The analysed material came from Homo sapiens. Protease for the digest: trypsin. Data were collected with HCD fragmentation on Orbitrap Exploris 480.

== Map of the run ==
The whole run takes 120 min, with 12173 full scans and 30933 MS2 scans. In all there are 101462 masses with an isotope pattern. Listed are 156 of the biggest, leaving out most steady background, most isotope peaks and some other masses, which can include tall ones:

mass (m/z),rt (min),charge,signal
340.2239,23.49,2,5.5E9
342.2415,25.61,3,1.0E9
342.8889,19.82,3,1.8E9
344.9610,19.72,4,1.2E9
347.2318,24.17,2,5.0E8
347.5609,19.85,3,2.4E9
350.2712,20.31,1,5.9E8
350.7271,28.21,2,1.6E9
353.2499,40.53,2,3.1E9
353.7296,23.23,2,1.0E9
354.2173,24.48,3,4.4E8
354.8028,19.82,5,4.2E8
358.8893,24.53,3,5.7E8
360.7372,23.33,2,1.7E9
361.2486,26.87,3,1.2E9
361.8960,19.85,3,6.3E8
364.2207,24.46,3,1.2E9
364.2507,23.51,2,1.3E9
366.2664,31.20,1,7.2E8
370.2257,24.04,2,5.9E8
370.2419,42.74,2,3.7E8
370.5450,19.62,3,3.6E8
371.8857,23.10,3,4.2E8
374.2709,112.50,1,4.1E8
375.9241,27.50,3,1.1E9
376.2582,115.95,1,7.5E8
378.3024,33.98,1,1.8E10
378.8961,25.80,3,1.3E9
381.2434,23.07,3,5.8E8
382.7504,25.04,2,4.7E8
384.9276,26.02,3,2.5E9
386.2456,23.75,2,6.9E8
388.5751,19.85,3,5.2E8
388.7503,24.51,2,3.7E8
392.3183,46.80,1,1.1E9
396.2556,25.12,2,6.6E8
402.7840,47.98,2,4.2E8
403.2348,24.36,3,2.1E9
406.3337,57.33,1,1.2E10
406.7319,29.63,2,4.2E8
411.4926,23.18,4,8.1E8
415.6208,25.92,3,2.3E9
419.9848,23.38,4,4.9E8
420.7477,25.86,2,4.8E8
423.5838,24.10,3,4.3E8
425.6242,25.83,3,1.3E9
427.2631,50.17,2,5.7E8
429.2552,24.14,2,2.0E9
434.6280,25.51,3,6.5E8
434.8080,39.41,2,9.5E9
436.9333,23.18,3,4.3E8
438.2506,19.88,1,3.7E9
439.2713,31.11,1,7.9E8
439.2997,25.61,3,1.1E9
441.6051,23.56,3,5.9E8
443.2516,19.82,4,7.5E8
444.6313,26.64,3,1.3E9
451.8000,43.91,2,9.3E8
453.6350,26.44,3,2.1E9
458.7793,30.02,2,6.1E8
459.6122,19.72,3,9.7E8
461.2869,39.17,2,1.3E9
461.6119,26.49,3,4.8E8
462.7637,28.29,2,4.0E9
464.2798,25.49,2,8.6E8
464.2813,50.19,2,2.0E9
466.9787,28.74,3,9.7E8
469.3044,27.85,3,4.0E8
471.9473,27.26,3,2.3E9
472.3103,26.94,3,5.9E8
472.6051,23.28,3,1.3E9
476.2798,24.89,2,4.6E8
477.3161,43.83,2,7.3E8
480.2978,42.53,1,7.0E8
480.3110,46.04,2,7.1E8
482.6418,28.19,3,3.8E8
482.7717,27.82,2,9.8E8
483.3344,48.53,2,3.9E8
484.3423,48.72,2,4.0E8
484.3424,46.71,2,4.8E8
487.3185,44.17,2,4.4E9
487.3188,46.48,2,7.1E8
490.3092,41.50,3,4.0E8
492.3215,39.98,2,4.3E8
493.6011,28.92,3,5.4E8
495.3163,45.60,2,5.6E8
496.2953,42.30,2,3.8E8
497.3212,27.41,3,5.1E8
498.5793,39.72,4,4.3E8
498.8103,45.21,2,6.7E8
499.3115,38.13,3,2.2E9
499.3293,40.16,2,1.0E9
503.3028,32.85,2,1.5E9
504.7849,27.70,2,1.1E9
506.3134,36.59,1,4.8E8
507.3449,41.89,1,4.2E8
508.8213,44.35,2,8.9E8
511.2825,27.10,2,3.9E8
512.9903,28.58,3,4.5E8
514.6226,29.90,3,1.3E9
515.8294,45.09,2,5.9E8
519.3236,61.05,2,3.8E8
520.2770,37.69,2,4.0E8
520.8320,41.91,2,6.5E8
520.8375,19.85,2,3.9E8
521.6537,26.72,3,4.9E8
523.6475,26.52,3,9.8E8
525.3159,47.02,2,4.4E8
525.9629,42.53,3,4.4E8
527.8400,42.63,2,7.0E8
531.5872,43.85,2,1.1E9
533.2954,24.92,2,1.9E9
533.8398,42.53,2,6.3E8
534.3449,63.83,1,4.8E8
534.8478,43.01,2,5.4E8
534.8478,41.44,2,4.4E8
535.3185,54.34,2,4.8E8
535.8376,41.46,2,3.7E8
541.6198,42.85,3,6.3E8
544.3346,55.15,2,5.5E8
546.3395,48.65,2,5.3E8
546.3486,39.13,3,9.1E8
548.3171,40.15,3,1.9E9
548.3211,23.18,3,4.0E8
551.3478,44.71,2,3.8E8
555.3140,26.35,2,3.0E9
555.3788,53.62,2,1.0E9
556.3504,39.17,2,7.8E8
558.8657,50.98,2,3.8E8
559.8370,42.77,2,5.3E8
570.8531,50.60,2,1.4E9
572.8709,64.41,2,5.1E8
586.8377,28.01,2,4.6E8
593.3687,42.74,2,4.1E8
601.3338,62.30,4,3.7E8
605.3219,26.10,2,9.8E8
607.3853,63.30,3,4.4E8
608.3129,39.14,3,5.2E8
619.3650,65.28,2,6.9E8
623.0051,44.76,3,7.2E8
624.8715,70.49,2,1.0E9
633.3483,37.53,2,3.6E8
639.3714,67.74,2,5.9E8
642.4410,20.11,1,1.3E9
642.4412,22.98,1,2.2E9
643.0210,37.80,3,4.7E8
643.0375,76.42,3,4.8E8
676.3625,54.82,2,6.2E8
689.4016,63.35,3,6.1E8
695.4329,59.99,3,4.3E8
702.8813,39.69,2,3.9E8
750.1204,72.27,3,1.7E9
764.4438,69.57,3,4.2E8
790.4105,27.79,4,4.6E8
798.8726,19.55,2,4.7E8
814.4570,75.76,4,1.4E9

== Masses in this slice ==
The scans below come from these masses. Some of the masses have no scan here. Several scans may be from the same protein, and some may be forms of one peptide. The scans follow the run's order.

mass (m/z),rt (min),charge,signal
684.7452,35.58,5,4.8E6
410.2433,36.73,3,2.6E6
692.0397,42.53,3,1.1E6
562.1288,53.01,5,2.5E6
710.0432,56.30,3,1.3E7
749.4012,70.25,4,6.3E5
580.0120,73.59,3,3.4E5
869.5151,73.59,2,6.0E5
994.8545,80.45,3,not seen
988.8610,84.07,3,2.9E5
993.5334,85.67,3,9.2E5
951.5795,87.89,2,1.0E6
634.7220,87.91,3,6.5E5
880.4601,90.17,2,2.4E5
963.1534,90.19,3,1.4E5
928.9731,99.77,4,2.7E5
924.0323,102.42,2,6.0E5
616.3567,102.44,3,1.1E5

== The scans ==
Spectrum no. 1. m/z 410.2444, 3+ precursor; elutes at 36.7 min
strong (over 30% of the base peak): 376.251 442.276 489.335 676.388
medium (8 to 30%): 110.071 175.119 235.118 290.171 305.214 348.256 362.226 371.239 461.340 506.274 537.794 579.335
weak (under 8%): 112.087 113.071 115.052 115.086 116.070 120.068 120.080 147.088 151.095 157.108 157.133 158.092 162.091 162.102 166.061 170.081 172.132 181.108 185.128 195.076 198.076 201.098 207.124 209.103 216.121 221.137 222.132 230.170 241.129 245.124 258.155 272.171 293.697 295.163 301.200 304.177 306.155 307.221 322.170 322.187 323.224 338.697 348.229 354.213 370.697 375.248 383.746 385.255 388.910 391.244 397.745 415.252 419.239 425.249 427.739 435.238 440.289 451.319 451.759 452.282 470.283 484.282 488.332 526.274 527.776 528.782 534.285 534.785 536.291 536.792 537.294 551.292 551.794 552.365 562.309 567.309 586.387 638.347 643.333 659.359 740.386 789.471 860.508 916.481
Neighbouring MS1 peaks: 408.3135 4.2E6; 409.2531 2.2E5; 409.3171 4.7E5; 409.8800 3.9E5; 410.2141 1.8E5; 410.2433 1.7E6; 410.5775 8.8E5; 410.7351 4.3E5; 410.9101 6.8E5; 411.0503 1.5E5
Identified fragments: [(175.119, "y1"), (435.238, "y3"), (506.274, "y4"), (643.333, "y5"), (322.170, "y5 2+"), (740.386, "y6"), (370.697, "y6 2+"), (376.251, "b1"), (489.335, "b2"), (586.387, "b3"), (362.226, "b4 2+"), (397.745, "b5 2+"), (157.108, "y1-H2O"), (158.092, "y1-NH3"), (258.155, "y2-CH4SO"), (371.239, "y3-CH4SO"), (442.276, "y4-CH4SO"), (245.124, "y4-NH3 2+"), (579.335, "y5-CH4SO"), (290.171, "y5-CH4SO 2+"), (676.388, "y6-CH4SO"), (338.697, "y6-CH4SO 2+"), (789.471, "y7-CH4SO"), (348.256, "a1"), (461.340, "a2"), (388.910, "prec-CH4SO 3+"), (157.133, "int(AI-CO)"), (181.108, "int(HA-CO)"), (185.128, "int(AI)"), (207.124, "int(PH-CO)"), (209.103, "int(HA)"), (235.118, "int(PH)"), (306.155, "int(PHA)"), (322.187, "int(HAI)"), (419.239, "int(LPHA)"), (110.071, "imm. H"), (112.087, "imm. R-NH3"), (305.214, "intact tag")]
Peptide: (tmtpro)-ALPHAIM(ox)R 95%

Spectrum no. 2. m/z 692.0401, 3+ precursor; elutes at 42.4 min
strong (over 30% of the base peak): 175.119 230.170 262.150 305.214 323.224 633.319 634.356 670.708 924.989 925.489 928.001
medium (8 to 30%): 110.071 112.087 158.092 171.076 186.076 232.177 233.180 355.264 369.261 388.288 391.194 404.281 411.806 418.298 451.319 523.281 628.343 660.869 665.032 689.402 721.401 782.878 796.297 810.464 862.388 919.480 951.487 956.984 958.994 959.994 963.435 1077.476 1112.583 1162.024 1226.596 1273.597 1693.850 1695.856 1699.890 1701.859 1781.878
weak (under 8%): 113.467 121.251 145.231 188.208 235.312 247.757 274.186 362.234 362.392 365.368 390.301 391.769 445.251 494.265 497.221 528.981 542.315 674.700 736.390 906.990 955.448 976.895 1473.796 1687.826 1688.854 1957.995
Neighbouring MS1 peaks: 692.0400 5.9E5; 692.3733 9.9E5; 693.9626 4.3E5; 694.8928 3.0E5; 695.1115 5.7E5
Identified fragments: [(175.119, "y1"), (262.150, "y2"), (391.194, "y3"), (633.319, "y5"), (862.388, "y7"), (963.435, "y8"), (1077.476, "y9"), (369.261, "b1 2+"), (721.401, "b7 2+"), (906.990, "b10 2+"), (158.092, "y1-NH3"), (1273.597, "y11-CH4SO"), (670.708, "prec-CH4SO 3+"), (112.087, "imm. R-NH3"), (305.214, "intact tag")]
Peptide: (tmtpro)-K(tmtpro)LM(ox)NTNDLEESR 99%

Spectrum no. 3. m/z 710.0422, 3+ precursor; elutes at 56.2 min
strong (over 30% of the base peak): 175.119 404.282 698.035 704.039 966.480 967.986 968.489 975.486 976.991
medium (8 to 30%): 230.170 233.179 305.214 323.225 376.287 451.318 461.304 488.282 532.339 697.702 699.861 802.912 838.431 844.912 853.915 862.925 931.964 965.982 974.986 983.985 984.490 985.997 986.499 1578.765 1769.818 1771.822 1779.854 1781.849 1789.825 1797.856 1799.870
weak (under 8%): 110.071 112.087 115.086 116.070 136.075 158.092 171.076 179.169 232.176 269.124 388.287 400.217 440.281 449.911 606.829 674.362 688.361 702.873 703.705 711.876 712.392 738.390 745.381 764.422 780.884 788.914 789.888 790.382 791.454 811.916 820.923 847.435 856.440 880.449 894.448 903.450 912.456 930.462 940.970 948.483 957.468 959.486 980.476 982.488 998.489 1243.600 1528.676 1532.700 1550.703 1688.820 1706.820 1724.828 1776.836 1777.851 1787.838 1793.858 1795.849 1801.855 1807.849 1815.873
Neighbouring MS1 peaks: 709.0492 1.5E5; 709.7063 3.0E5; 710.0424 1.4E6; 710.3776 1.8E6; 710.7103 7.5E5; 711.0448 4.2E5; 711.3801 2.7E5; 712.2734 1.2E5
Identified fragments: nothing assigned
Peptide: no peptide assigned

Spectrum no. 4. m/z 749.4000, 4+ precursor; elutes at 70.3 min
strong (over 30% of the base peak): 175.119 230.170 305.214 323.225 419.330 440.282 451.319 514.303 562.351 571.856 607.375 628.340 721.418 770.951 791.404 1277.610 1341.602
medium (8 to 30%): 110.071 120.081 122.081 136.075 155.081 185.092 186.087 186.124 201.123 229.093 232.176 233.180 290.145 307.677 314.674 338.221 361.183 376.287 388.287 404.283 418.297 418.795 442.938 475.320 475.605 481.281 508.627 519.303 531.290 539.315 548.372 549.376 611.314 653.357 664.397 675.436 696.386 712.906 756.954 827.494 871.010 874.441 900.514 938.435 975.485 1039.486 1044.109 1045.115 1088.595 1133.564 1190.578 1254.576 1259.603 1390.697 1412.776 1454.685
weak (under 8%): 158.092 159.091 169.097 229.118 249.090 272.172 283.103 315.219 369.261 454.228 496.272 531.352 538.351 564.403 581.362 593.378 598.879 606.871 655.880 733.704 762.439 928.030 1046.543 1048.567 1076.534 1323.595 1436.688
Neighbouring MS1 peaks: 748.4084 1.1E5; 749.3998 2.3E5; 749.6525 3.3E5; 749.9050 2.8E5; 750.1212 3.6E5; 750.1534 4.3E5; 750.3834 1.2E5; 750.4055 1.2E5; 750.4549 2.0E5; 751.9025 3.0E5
Identified fragments: nothing assigned
Peptide: unknown

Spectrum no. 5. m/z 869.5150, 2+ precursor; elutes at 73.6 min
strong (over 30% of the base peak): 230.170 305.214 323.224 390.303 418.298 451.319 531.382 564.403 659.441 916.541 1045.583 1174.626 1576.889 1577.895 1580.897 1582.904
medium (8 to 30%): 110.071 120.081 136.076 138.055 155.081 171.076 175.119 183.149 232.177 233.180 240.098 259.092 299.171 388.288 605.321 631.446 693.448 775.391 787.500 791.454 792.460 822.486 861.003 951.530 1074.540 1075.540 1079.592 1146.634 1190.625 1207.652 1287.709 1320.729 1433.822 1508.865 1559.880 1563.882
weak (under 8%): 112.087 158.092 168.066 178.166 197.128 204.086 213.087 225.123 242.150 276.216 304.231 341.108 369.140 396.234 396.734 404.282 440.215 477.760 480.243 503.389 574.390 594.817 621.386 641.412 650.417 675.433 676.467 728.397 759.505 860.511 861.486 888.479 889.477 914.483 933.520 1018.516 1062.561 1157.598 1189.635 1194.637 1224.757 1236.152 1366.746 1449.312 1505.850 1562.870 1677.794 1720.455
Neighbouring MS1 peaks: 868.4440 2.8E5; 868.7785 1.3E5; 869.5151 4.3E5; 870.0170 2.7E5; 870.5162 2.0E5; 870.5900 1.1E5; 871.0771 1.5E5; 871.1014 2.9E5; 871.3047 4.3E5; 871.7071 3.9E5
Identified fragments: [(451.319, "y1"), (564.403, "y2"), (693.448, "y3"), (822.486, "y4"), (951.530, "y5"), (1079.592, "y6"), (1207.652, "y7"), (1320.729, "y8"), (418.298, "b1"), (531.382, "b2"), (659.441, "b3"), (787.500, "b4"), (916.541, "b5"), (1045.583, "b6"), (1174.626, "b7"), (1287.709, "b8"), (675.433, "y3-H2O"), (933.520, "y5-H2O"), (1062.561, "y6-NH3"), (1189.635, "y7-H2O"), (1190.625, "y7-NH3"), (1157.598, "b7-NH3"), (390.303, "a1"), (503.389, "a2"), (631.446, "a3"), (759.505, "a4"), (1146.634, "a7"), (860.511, "prec-H2O 2+"), (861.003, "prec-NH3 2+"), (242.150, "int(LQ)"), (259.092, "int(EE)"), (305.214, "intact tag")]
Peptide: (tmtpro)-LLQQEEEIK(tmtpro) 99%

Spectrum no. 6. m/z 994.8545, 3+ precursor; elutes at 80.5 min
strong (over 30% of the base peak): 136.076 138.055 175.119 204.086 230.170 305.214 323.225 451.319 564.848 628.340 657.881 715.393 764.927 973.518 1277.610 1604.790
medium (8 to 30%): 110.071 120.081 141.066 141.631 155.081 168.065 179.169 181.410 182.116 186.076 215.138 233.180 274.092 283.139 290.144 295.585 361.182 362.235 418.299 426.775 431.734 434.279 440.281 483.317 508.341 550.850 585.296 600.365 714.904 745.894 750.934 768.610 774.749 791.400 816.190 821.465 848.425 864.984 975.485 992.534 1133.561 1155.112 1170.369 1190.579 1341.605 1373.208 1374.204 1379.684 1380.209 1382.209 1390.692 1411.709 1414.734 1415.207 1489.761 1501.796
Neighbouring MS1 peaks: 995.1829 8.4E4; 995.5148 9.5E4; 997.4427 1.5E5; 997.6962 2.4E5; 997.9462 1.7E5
Identified fragments: [(175.119, "y1"), (290.144, "y2"), (361.182, "y3"), (628.340, "y6"), (791.400, "y7"), (1341.605, "y13"), (426.775, "b2 2+"), (483.317, "b3 2+"), (564.848, "b4 2+"), (600.365, "b5 2+"), (657.881, "b6 2+"), (715.393, "b7 2+"), (764.927, "b8 2+"), (821.465, "b9 2+"), (864.984, "b10 2+"), (975.485, "y9-CH4SO"), (1133.561, "y11-CH4SO"), (1190.579, "y12-CH4SO"), (1277.610, "y13-CH4SO"), (1390.692, "y14-CH4SO"), (1489.761, "y15-CH4SO"), (1604.790, "y16-CH4SO"), (973.518, "prec-CH4SO 3+"), (136.076, "imm. Y"), (305.214, "intact tag")]
Peptide: (tmtpro)-K(tmtpro)DLYAN(deam)N(deam)VLSGGTTM(ox)YPGIADR 90%

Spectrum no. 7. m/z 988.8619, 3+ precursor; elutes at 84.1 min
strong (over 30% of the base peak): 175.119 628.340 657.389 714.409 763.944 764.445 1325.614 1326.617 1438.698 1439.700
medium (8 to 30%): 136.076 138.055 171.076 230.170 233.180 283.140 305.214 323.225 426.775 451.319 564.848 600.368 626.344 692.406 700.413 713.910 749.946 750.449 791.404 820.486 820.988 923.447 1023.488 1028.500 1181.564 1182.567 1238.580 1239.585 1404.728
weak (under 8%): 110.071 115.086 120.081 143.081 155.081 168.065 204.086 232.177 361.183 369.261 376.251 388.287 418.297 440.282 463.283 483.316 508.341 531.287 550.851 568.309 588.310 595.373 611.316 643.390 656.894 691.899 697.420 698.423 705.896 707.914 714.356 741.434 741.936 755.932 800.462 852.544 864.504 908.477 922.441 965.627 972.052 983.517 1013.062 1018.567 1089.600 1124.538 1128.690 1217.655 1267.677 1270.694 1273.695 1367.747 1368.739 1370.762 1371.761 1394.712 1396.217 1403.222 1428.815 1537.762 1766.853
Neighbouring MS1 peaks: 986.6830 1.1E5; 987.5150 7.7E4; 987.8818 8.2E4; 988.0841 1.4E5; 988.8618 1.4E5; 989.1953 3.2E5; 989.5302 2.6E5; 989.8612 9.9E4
Compared with scan 6, this peptide measures about 17.98 Da lighter. The peaks in common include scan 6's b2 2+, b3 2+, b4 2+, b5 2+, y1, y3, y6 and y7.
Identified fragments: [(175.119, "y1"), (361.183, "y3"), (531.287, "y5"), (628.340, "y6"), (791.404, "y7"), (922.441, "y8"), (1023.488, "y9"), (1124.538, "y10"), (1181.564, "y11"), (1238.580, "y12"), (1325.614, "y13"), (1438.698, "y14"), (1537.762, "y15"), (369.261, "b1 2+"), (852.544, "b2"), (426.775, "b2 2+"), (965.627, "b3"), (483.316, "b3 2+"), (1128.690, "b4"), (564.848, "b4 2+"), (600.368, "b5 2+"), (657.389, "b6 2+"), (714.409, "b7 2+"), (763.944, "b8 2+"), (820.486, "b9 2+"), (1217.655, "b17 2+"), (611.316, "y6-NH3"), (705.896, "b7-NH3 2+"), (1013.062, "b14-H2O 2+"), (155.081, "int(PG)"), (136.076, "imm. Y"), (305.214, "intact tag"), (764.445, "b8 2+ isotope"), (820.988, "b9 2+ isotope"), (923.447, "y8 isotope"), (1182.567, "y11 isotope"), (1239.585, "y12 isotope"), (1326.617, "y13 isotope"), (1439.700, "y14 isotope")]
Peptide: (tmtpro)-K(tmtpro)DLYANNVLSGGTTMYPGIADR 99%

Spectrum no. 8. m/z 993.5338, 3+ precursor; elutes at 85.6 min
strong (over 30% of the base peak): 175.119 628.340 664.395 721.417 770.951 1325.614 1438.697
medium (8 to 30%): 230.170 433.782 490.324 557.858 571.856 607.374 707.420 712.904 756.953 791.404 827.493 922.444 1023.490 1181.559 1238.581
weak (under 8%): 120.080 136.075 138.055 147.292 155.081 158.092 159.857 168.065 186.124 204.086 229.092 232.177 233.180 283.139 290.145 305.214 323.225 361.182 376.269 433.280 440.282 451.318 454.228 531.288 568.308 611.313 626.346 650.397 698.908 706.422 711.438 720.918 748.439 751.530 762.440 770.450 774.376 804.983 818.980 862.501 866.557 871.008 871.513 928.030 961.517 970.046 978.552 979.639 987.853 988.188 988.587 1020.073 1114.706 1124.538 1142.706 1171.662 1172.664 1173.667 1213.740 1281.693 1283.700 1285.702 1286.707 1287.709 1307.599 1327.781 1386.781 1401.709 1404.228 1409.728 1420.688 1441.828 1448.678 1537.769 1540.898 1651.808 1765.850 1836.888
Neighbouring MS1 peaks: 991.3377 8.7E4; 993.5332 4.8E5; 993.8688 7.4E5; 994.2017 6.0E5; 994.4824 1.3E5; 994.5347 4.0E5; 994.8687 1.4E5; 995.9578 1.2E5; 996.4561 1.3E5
Identified fragments: nothing assigned
Peptide: unknown

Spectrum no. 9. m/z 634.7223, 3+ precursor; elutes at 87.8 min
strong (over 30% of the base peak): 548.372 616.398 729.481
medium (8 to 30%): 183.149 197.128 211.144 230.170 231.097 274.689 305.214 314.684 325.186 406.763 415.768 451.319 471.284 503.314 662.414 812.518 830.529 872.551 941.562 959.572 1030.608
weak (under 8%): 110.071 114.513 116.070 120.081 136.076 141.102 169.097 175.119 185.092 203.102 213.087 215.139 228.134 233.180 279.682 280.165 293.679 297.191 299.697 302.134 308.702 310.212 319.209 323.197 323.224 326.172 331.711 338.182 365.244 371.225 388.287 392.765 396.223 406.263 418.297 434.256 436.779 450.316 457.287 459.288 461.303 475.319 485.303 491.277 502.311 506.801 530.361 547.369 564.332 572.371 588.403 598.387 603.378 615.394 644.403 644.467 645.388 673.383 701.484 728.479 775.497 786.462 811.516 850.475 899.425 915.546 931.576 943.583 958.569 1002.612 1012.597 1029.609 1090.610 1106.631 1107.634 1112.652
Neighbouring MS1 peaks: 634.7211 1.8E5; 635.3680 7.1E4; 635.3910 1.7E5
Identified fragments: [(451.319, "y1"), (548.372, "y2"), (274.689, "y2 2+"), (662.414, "y3"), (331.711, "y3 2+"), (775.497, "y4"), (872.551, "y5"), (436.779, "y5 2+"), (943.583, "y6"), (503.314, "b2"), (616.398, "b3"), (729.481, "b4"), (830.529, "b5"), (959.572, "b6"), (1030.608, "b7"), (530.361, "y2-H2O"), (644.403, "y3-H2O"), (645.388, "y3-NH3"), (323.197, "y3-NH3 2+"), (485.303, "b2-H2O"), (598.387, "b3-H2O"), (812.518, "b5-H2O"), (941.562, "b6-H2O"), (1012.597, "b7-H2O"), (475.319, "a2"), (588.403, "a3"), (701.484, "a4"), (931.576, "a6"), (1002.612, "a7"), (141.102, "int(AP-CO)"), (169.097, "int(AP)"), (183.149, "int(PL-CO)"), (197.128, "int(TL-H2O)"), (203.102, "int(TE-CO)"), (211.144, "int(PL)"), (213.087, "int(TE-H2O)"), (215.139, "int(TL)"), (228.134, "int(LN)"), (231.097, "int(TE)"), (302.134, "int(TEA)"), (325.186, "int(PLN)"), (396.223, "int(APLN)"), (305.214, "intact tag")]
Peptide: (tmtpro)-PTLLTEAPLNPK(tmtpro) 99%

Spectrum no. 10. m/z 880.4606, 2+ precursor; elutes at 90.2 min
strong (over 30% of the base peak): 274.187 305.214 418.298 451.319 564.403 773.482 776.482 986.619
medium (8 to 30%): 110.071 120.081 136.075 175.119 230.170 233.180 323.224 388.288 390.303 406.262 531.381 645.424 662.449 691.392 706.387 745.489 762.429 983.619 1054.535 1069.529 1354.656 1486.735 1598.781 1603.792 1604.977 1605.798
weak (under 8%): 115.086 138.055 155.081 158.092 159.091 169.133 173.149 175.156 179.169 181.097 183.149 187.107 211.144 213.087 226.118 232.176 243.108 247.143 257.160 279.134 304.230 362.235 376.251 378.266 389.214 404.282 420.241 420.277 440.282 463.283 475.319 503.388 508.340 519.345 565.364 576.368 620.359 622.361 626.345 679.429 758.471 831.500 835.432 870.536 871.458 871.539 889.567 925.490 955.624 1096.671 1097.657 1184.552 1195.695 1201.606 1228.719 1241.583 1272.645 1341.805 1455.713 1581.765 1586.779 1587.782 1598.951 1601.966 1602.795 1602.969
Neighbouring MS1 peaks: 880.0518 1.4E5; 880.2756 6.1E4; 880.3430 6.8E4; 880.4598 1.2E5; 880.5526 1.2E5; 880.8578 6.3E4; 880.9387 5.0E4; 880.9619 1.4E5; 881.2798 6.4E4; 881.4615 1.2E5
Identified fragments: [(175.119, "y1"), (274.187, "y2"), (389.214, "y3"), (706.387, "y6"), (835.432, "y7"), (1069.529, "y9"), (1184.552, "y10"), (1241.583, "y11"), (1354.656, "y12"), (406.262, "b1"), (519.345, "b2"), (576.368, "b3"), (691.392, "b4"), (762.429, "b5"), (925.490, "b6"), (1054.535, "b7"), (1201.606, "b8"), (1272.645, "b9"), (1486.735, "b11"), (158.092, "y1-NH3"), (257.160, "y2-NH3"), (378.266, "a1"), (871.458, "prec-H2O 2+"), (120.081, "imm. F"), (136.075, "imm. Y"), (305.214, "intact tag")]
Peptide: (tmtpro)-TLGDAYEFAVDVR 99%
Probably mixed in: (tmtpro)-LINQPLPDLK(tmtpro) (2+), giving y1 451.319, b2 531.381, y2 564.403, b3 645.424, y3 679.429, b4 773.482, y4 776.482, b5 870.536, y5 889.567, b6 983.619, y6 986.619, b8 1195.695, y8 1228.719, y9 1341.805

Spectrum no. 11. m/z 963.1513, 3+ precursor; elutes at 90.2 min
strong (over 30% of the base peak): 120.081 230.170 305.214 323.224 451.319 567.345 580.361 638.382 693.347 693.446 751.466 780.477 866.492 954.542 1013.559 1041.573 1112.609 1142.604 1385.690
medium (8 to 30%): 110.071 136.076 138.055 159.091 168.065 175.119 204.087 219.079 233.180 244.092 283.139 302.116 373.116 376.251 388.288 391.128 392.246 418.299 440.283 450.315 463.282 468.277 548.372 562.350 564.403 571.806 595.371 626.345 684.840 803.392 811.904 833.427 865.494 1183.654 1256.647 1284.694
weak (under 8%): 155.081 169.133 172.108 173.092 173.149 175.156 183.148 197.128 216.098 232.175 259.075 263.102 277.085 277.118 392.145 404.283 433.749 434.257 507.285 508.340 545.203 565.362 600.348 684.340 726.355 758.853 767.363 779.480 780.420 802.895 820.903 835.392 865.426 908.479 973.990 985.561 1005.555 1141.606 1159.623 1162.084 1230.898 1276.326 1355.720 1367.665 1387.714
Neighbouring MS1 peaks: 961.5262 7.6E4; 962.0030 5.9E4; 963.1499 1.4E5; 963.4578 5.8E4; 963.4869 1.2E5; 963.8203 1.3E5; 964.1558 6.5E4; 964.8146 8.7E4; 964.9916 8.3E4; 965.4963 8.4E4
Identified fragments: [(451.319, "y1"), (580.361, "y2"), (693.446, "y3"), (780.477, "y4"), (434.257, "y5 2+"), (954.542, "y6"), (1041.573, "y7"), (1112.609, "y8"), (1183.654, "y9"), (1284.694, "y10"), (1355.720, "y11"), (468.277, "b1"), (567.345, "b2"), (638.382, "b3"), (751.466, "b4"), (866.492, "b5"), (1013.559, "b6"), (1142.604, "b7"), (1256.647, "b8"), (1385.690, "b9"), (562.350, "y2-H2O"), (440.283, "a1"), (985.561, "a6"), (155.081, "int(AT-H2O)"), (173.092, "int(AT)"), (216.098, "int(EN-CO)"), (219.079, "int(M(ox)A)"), (244.092, "int(EN)"), (259.075, "int(EM(ox)-H2O)"), (263.102, "int(DF)"), (277.085, "int(EM(ox))"), (277.118, "int(FE)"), (373.116, "int(NEM(ox)-H2O)"), (391.128, "int(NEM(ox))"), (392.145, "int(DFE)"), (120.081, "imm. F"), (136.076, "imm. Y"), (305.214, "intact tag")]
Peptide: (tmtpro)-YVALDFENEM(ox)ATAASSSSLEK(tmtpro) 99%

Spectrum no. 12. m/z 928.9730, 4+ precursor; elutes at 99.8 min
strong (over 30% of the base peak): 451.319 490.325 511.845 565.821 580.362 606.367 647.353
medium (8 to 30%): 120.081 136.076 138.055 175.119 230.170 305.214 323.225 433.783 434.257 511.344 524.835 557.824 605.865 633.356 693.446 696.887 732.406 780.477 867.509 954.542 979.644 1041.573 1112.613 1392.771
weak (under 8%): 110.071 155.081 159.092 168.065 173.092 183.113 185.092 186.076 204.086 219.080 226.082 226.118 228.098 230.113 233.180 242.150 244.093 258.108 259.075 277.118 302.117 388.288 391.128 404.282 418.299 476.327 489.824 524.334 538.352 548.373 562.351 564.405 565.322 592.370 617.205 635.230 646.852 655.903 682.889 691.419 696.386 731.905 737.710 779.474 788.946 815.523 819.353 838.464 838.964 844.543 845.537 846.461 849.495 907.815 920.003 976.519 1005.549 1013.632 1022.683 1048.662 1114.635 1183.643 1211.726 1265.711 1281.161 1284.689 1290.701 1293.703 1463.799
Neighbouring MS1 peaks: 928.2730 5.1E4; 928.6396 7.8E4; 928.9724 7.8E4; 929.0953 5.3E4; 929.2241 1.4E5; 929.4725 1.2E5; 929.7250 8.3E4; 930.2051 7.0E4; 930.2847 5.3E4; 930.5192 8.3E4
Compared with scan 11, the neutral mass is about 825.43 Da heavier. Recurring here: scan 11's y2, y3, y4, y6, y7, y8, y9 and y10. Moved by the same mass: scan 11's b1 to 1293.703 (b5 here), b2 to 1392.771 (b6 here), b3 to 1463.799 (b7 here).
Identified fragments: [(451.319, "y1"), (580.362, "y2"), (693.446, "y3"), (780.477, "y4"), (867.509, "y5"), (954.542, "y6"), (1041.573, "y7"), (1112.613, "y8"), (1183.643, "y9"), (1284.689, "y10"), (434.257, "b1"), (433.783, "b2 2+"), (979.644, "b3"), (490.325, "b3 2+"), (565.821, "b4 2+"), (1293.703, "b5"), (647.353, "b5 2+"), (1392.771, "b6"), (696.887, "b6 2+"), (1463.799, "b7"), (732.406, "b7 2+"), (788.946, "b8 2+"), (846.461, "b9 2+"), (920.003, "b10 2+"), (562.351, "y2-H2O"), (849.495, "y5-H2O"), (1265.711, "a5"), (155.081, "int(AT-H2O)"), (173.092, "int(AT)"), (219.080, "int(M(ox)A)"), (226.082, "int(EN-H2O)"), (230.113, "int(AAS)"), (244.093, "int(EN)"), (277.118, "int(FE)"), (391.128, "int(NEM(ox))"), (120.081, "imm. F"), (136.076, "imm. Y"), (305.214, "intact tag")]
Peptide: (tmtpro)-EK(tmtpro)LC(triox)YVALDFENEM(ox)ATAASSSSLEK(tmtpro) 90%

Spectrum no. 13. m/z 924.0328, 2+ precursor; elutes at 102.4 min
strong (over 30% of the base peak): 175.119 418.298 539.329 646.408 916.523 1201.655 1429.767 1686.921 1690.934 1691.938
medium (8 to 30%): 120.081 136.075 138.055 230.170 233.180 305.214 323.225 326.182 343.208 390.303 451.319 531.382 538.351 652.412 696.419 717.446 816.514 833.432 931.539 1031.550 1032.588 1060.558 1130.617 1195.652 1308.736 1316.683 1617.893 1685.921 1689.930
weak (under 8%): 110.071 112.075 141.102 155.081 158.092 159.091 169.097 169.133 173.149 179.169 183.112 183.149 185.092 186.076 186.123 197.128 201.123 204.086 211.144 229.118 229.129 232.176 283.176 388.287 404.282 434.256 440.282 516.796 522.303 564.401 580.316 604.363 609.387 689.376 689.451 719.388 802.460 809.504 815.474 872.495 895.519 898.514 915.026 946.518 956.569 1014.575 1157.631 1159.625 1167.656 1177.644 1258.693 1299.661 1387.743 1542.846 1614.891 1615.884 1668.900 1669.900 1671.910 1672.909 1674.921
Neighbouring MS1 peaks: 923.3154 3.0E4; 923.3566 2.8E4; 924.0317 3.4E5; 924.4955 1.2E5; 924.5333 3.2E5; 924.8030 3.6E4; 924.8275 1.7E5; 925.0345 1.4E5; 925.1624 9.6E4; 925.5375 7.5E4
Identified fragments: [(175.119, "y1"), (343.208, "y3"), (539.329, "y5"), (652.412, "y6"), (815.474, "y7"), (916.523, "y8"), (1031.550, "y9"), (1130.617, "y10"), (1201.655, "y11"), (1316.683, "y12"), (1429.767, "y13"), (418.298, "b1"), (531.382, "b2"), (646.408, "b3"), (717.446, "b4"), (816.514, "b5"), (931.539, "b6"), (1032.588, "b7"), (1195.652, "b8"), (1308.736, "b9"), (158.092, "y1-NH3"), (229.129, "y2-NH3"), (326.182, "y3-NH3"), (522.303, "y5-NH3"), (898.514, "y8-H2O"), (1299.661, "y12-NH3"), (1014.575, "b7-H2O"), (1177.644, "b8-H2O"), (390.303, "a1"), (689.451, "a4"), (1167.656, "a8"), (915.026, "prec-H2O 2+"), (141.102, "int(PA-CO)"), (169.097, "int(PA)"), (169.133, "int(PV-CO)"), (183.149, "int(IP-CO)"), (197.128, "int(PV)"), (201.123, "int(LD-CO)"), (211.144, "int(IP)"), (229.118, "int(LD)"), (136.075, "imm. Y"), (305.214, "intact tag")]
Peptide: (tmtpro)-LLDAVDTYIPVPAR 99%
Probably mixed in: (tmtpro)-LGEDNINVVEGNEQFISASK(tmtpro) (3+), giving y1 451.319, y2 538.351, b3 604.363, y3 609.387, y4 696.419, b4 719.388, y5 809.504, b5 833.432, b6 946.518, y6 956.569, b7 1060.558, b8 1159.625, b9 1258.693, b10 1387.743

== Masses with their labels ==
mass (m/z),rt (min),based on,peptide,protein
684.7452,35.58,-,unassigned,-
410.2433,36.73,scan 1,(tmtpro)-ALPHAIM(ox)R,ACTA2 (or a close relative)
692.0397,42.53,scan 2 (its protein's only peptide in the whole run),(tmtpro)-K(tmtpro)LM(ox)NTNDLEESR,LGMN (rests on one peptide)
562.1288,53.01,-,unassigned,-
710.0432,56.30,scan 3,unassigned,-
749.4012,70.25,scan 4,unassigned,-
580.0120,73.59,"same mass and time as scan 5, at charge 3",(tmtpro)-LLQQEEEIK(tmtpro),RARS1
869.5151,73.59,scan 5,(tmtpro)-LLQQEEEIK(tmtpro),RARS1
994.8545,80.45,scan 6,(tmtpro)-K(tmtpro)DLYAN(deam)N(deam)VLSGGTTM(ox)YPGIADR,ACTA2 (or a close relative)
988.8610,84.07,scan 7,(tmtpro)-K(tmtpro)DLYANNVLSGGTTMYPGIADR,ACTA2 (or a close relative)
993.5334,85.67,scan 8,unassigned,-
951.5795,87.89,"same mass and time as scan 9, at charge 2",(tmtpro)-PTLLTEAPLNPK(tmtpro),ACTA2 (or a close relative)
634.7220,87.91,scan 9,(tmtpro)-PTLLTEAPLNPK(tmtpro),ACTA2 (or a close relative)
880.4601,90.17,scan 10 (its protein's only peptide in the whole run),(tmtpro)-TLGDAYEFAVDVR,HSPB7 (rests on one peptide)
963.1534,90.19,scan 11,(tmtpro)-YVALDFENEM(ox)ATAASSSSLEK(tmtpro),ACTA2 (or a close relative)
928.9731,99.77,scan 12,(tmtpro)-EK(tmtpro)LC(triox)YVALDFENEM(ox)ATAASSSSLEK(tmtpro),ACTA2 (or a close relative)
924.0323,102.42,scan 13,(tmtpro)-LLDAVDTYIPVPAR,TUFM
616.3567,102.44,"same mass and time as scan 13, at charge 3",(tmtpro)-LLDAVDTYIPVPAR,TUFM

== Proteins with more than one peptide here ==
- Scans 1, 6, 7, 9, 11 and 12: 5 peptides of Actin, aortic smooth muscle (ACTA2, P62736). These scans cover residues 104-115, 172-179, 216-240 and 293-314 of its 377 residues. Each could also come from a close relative.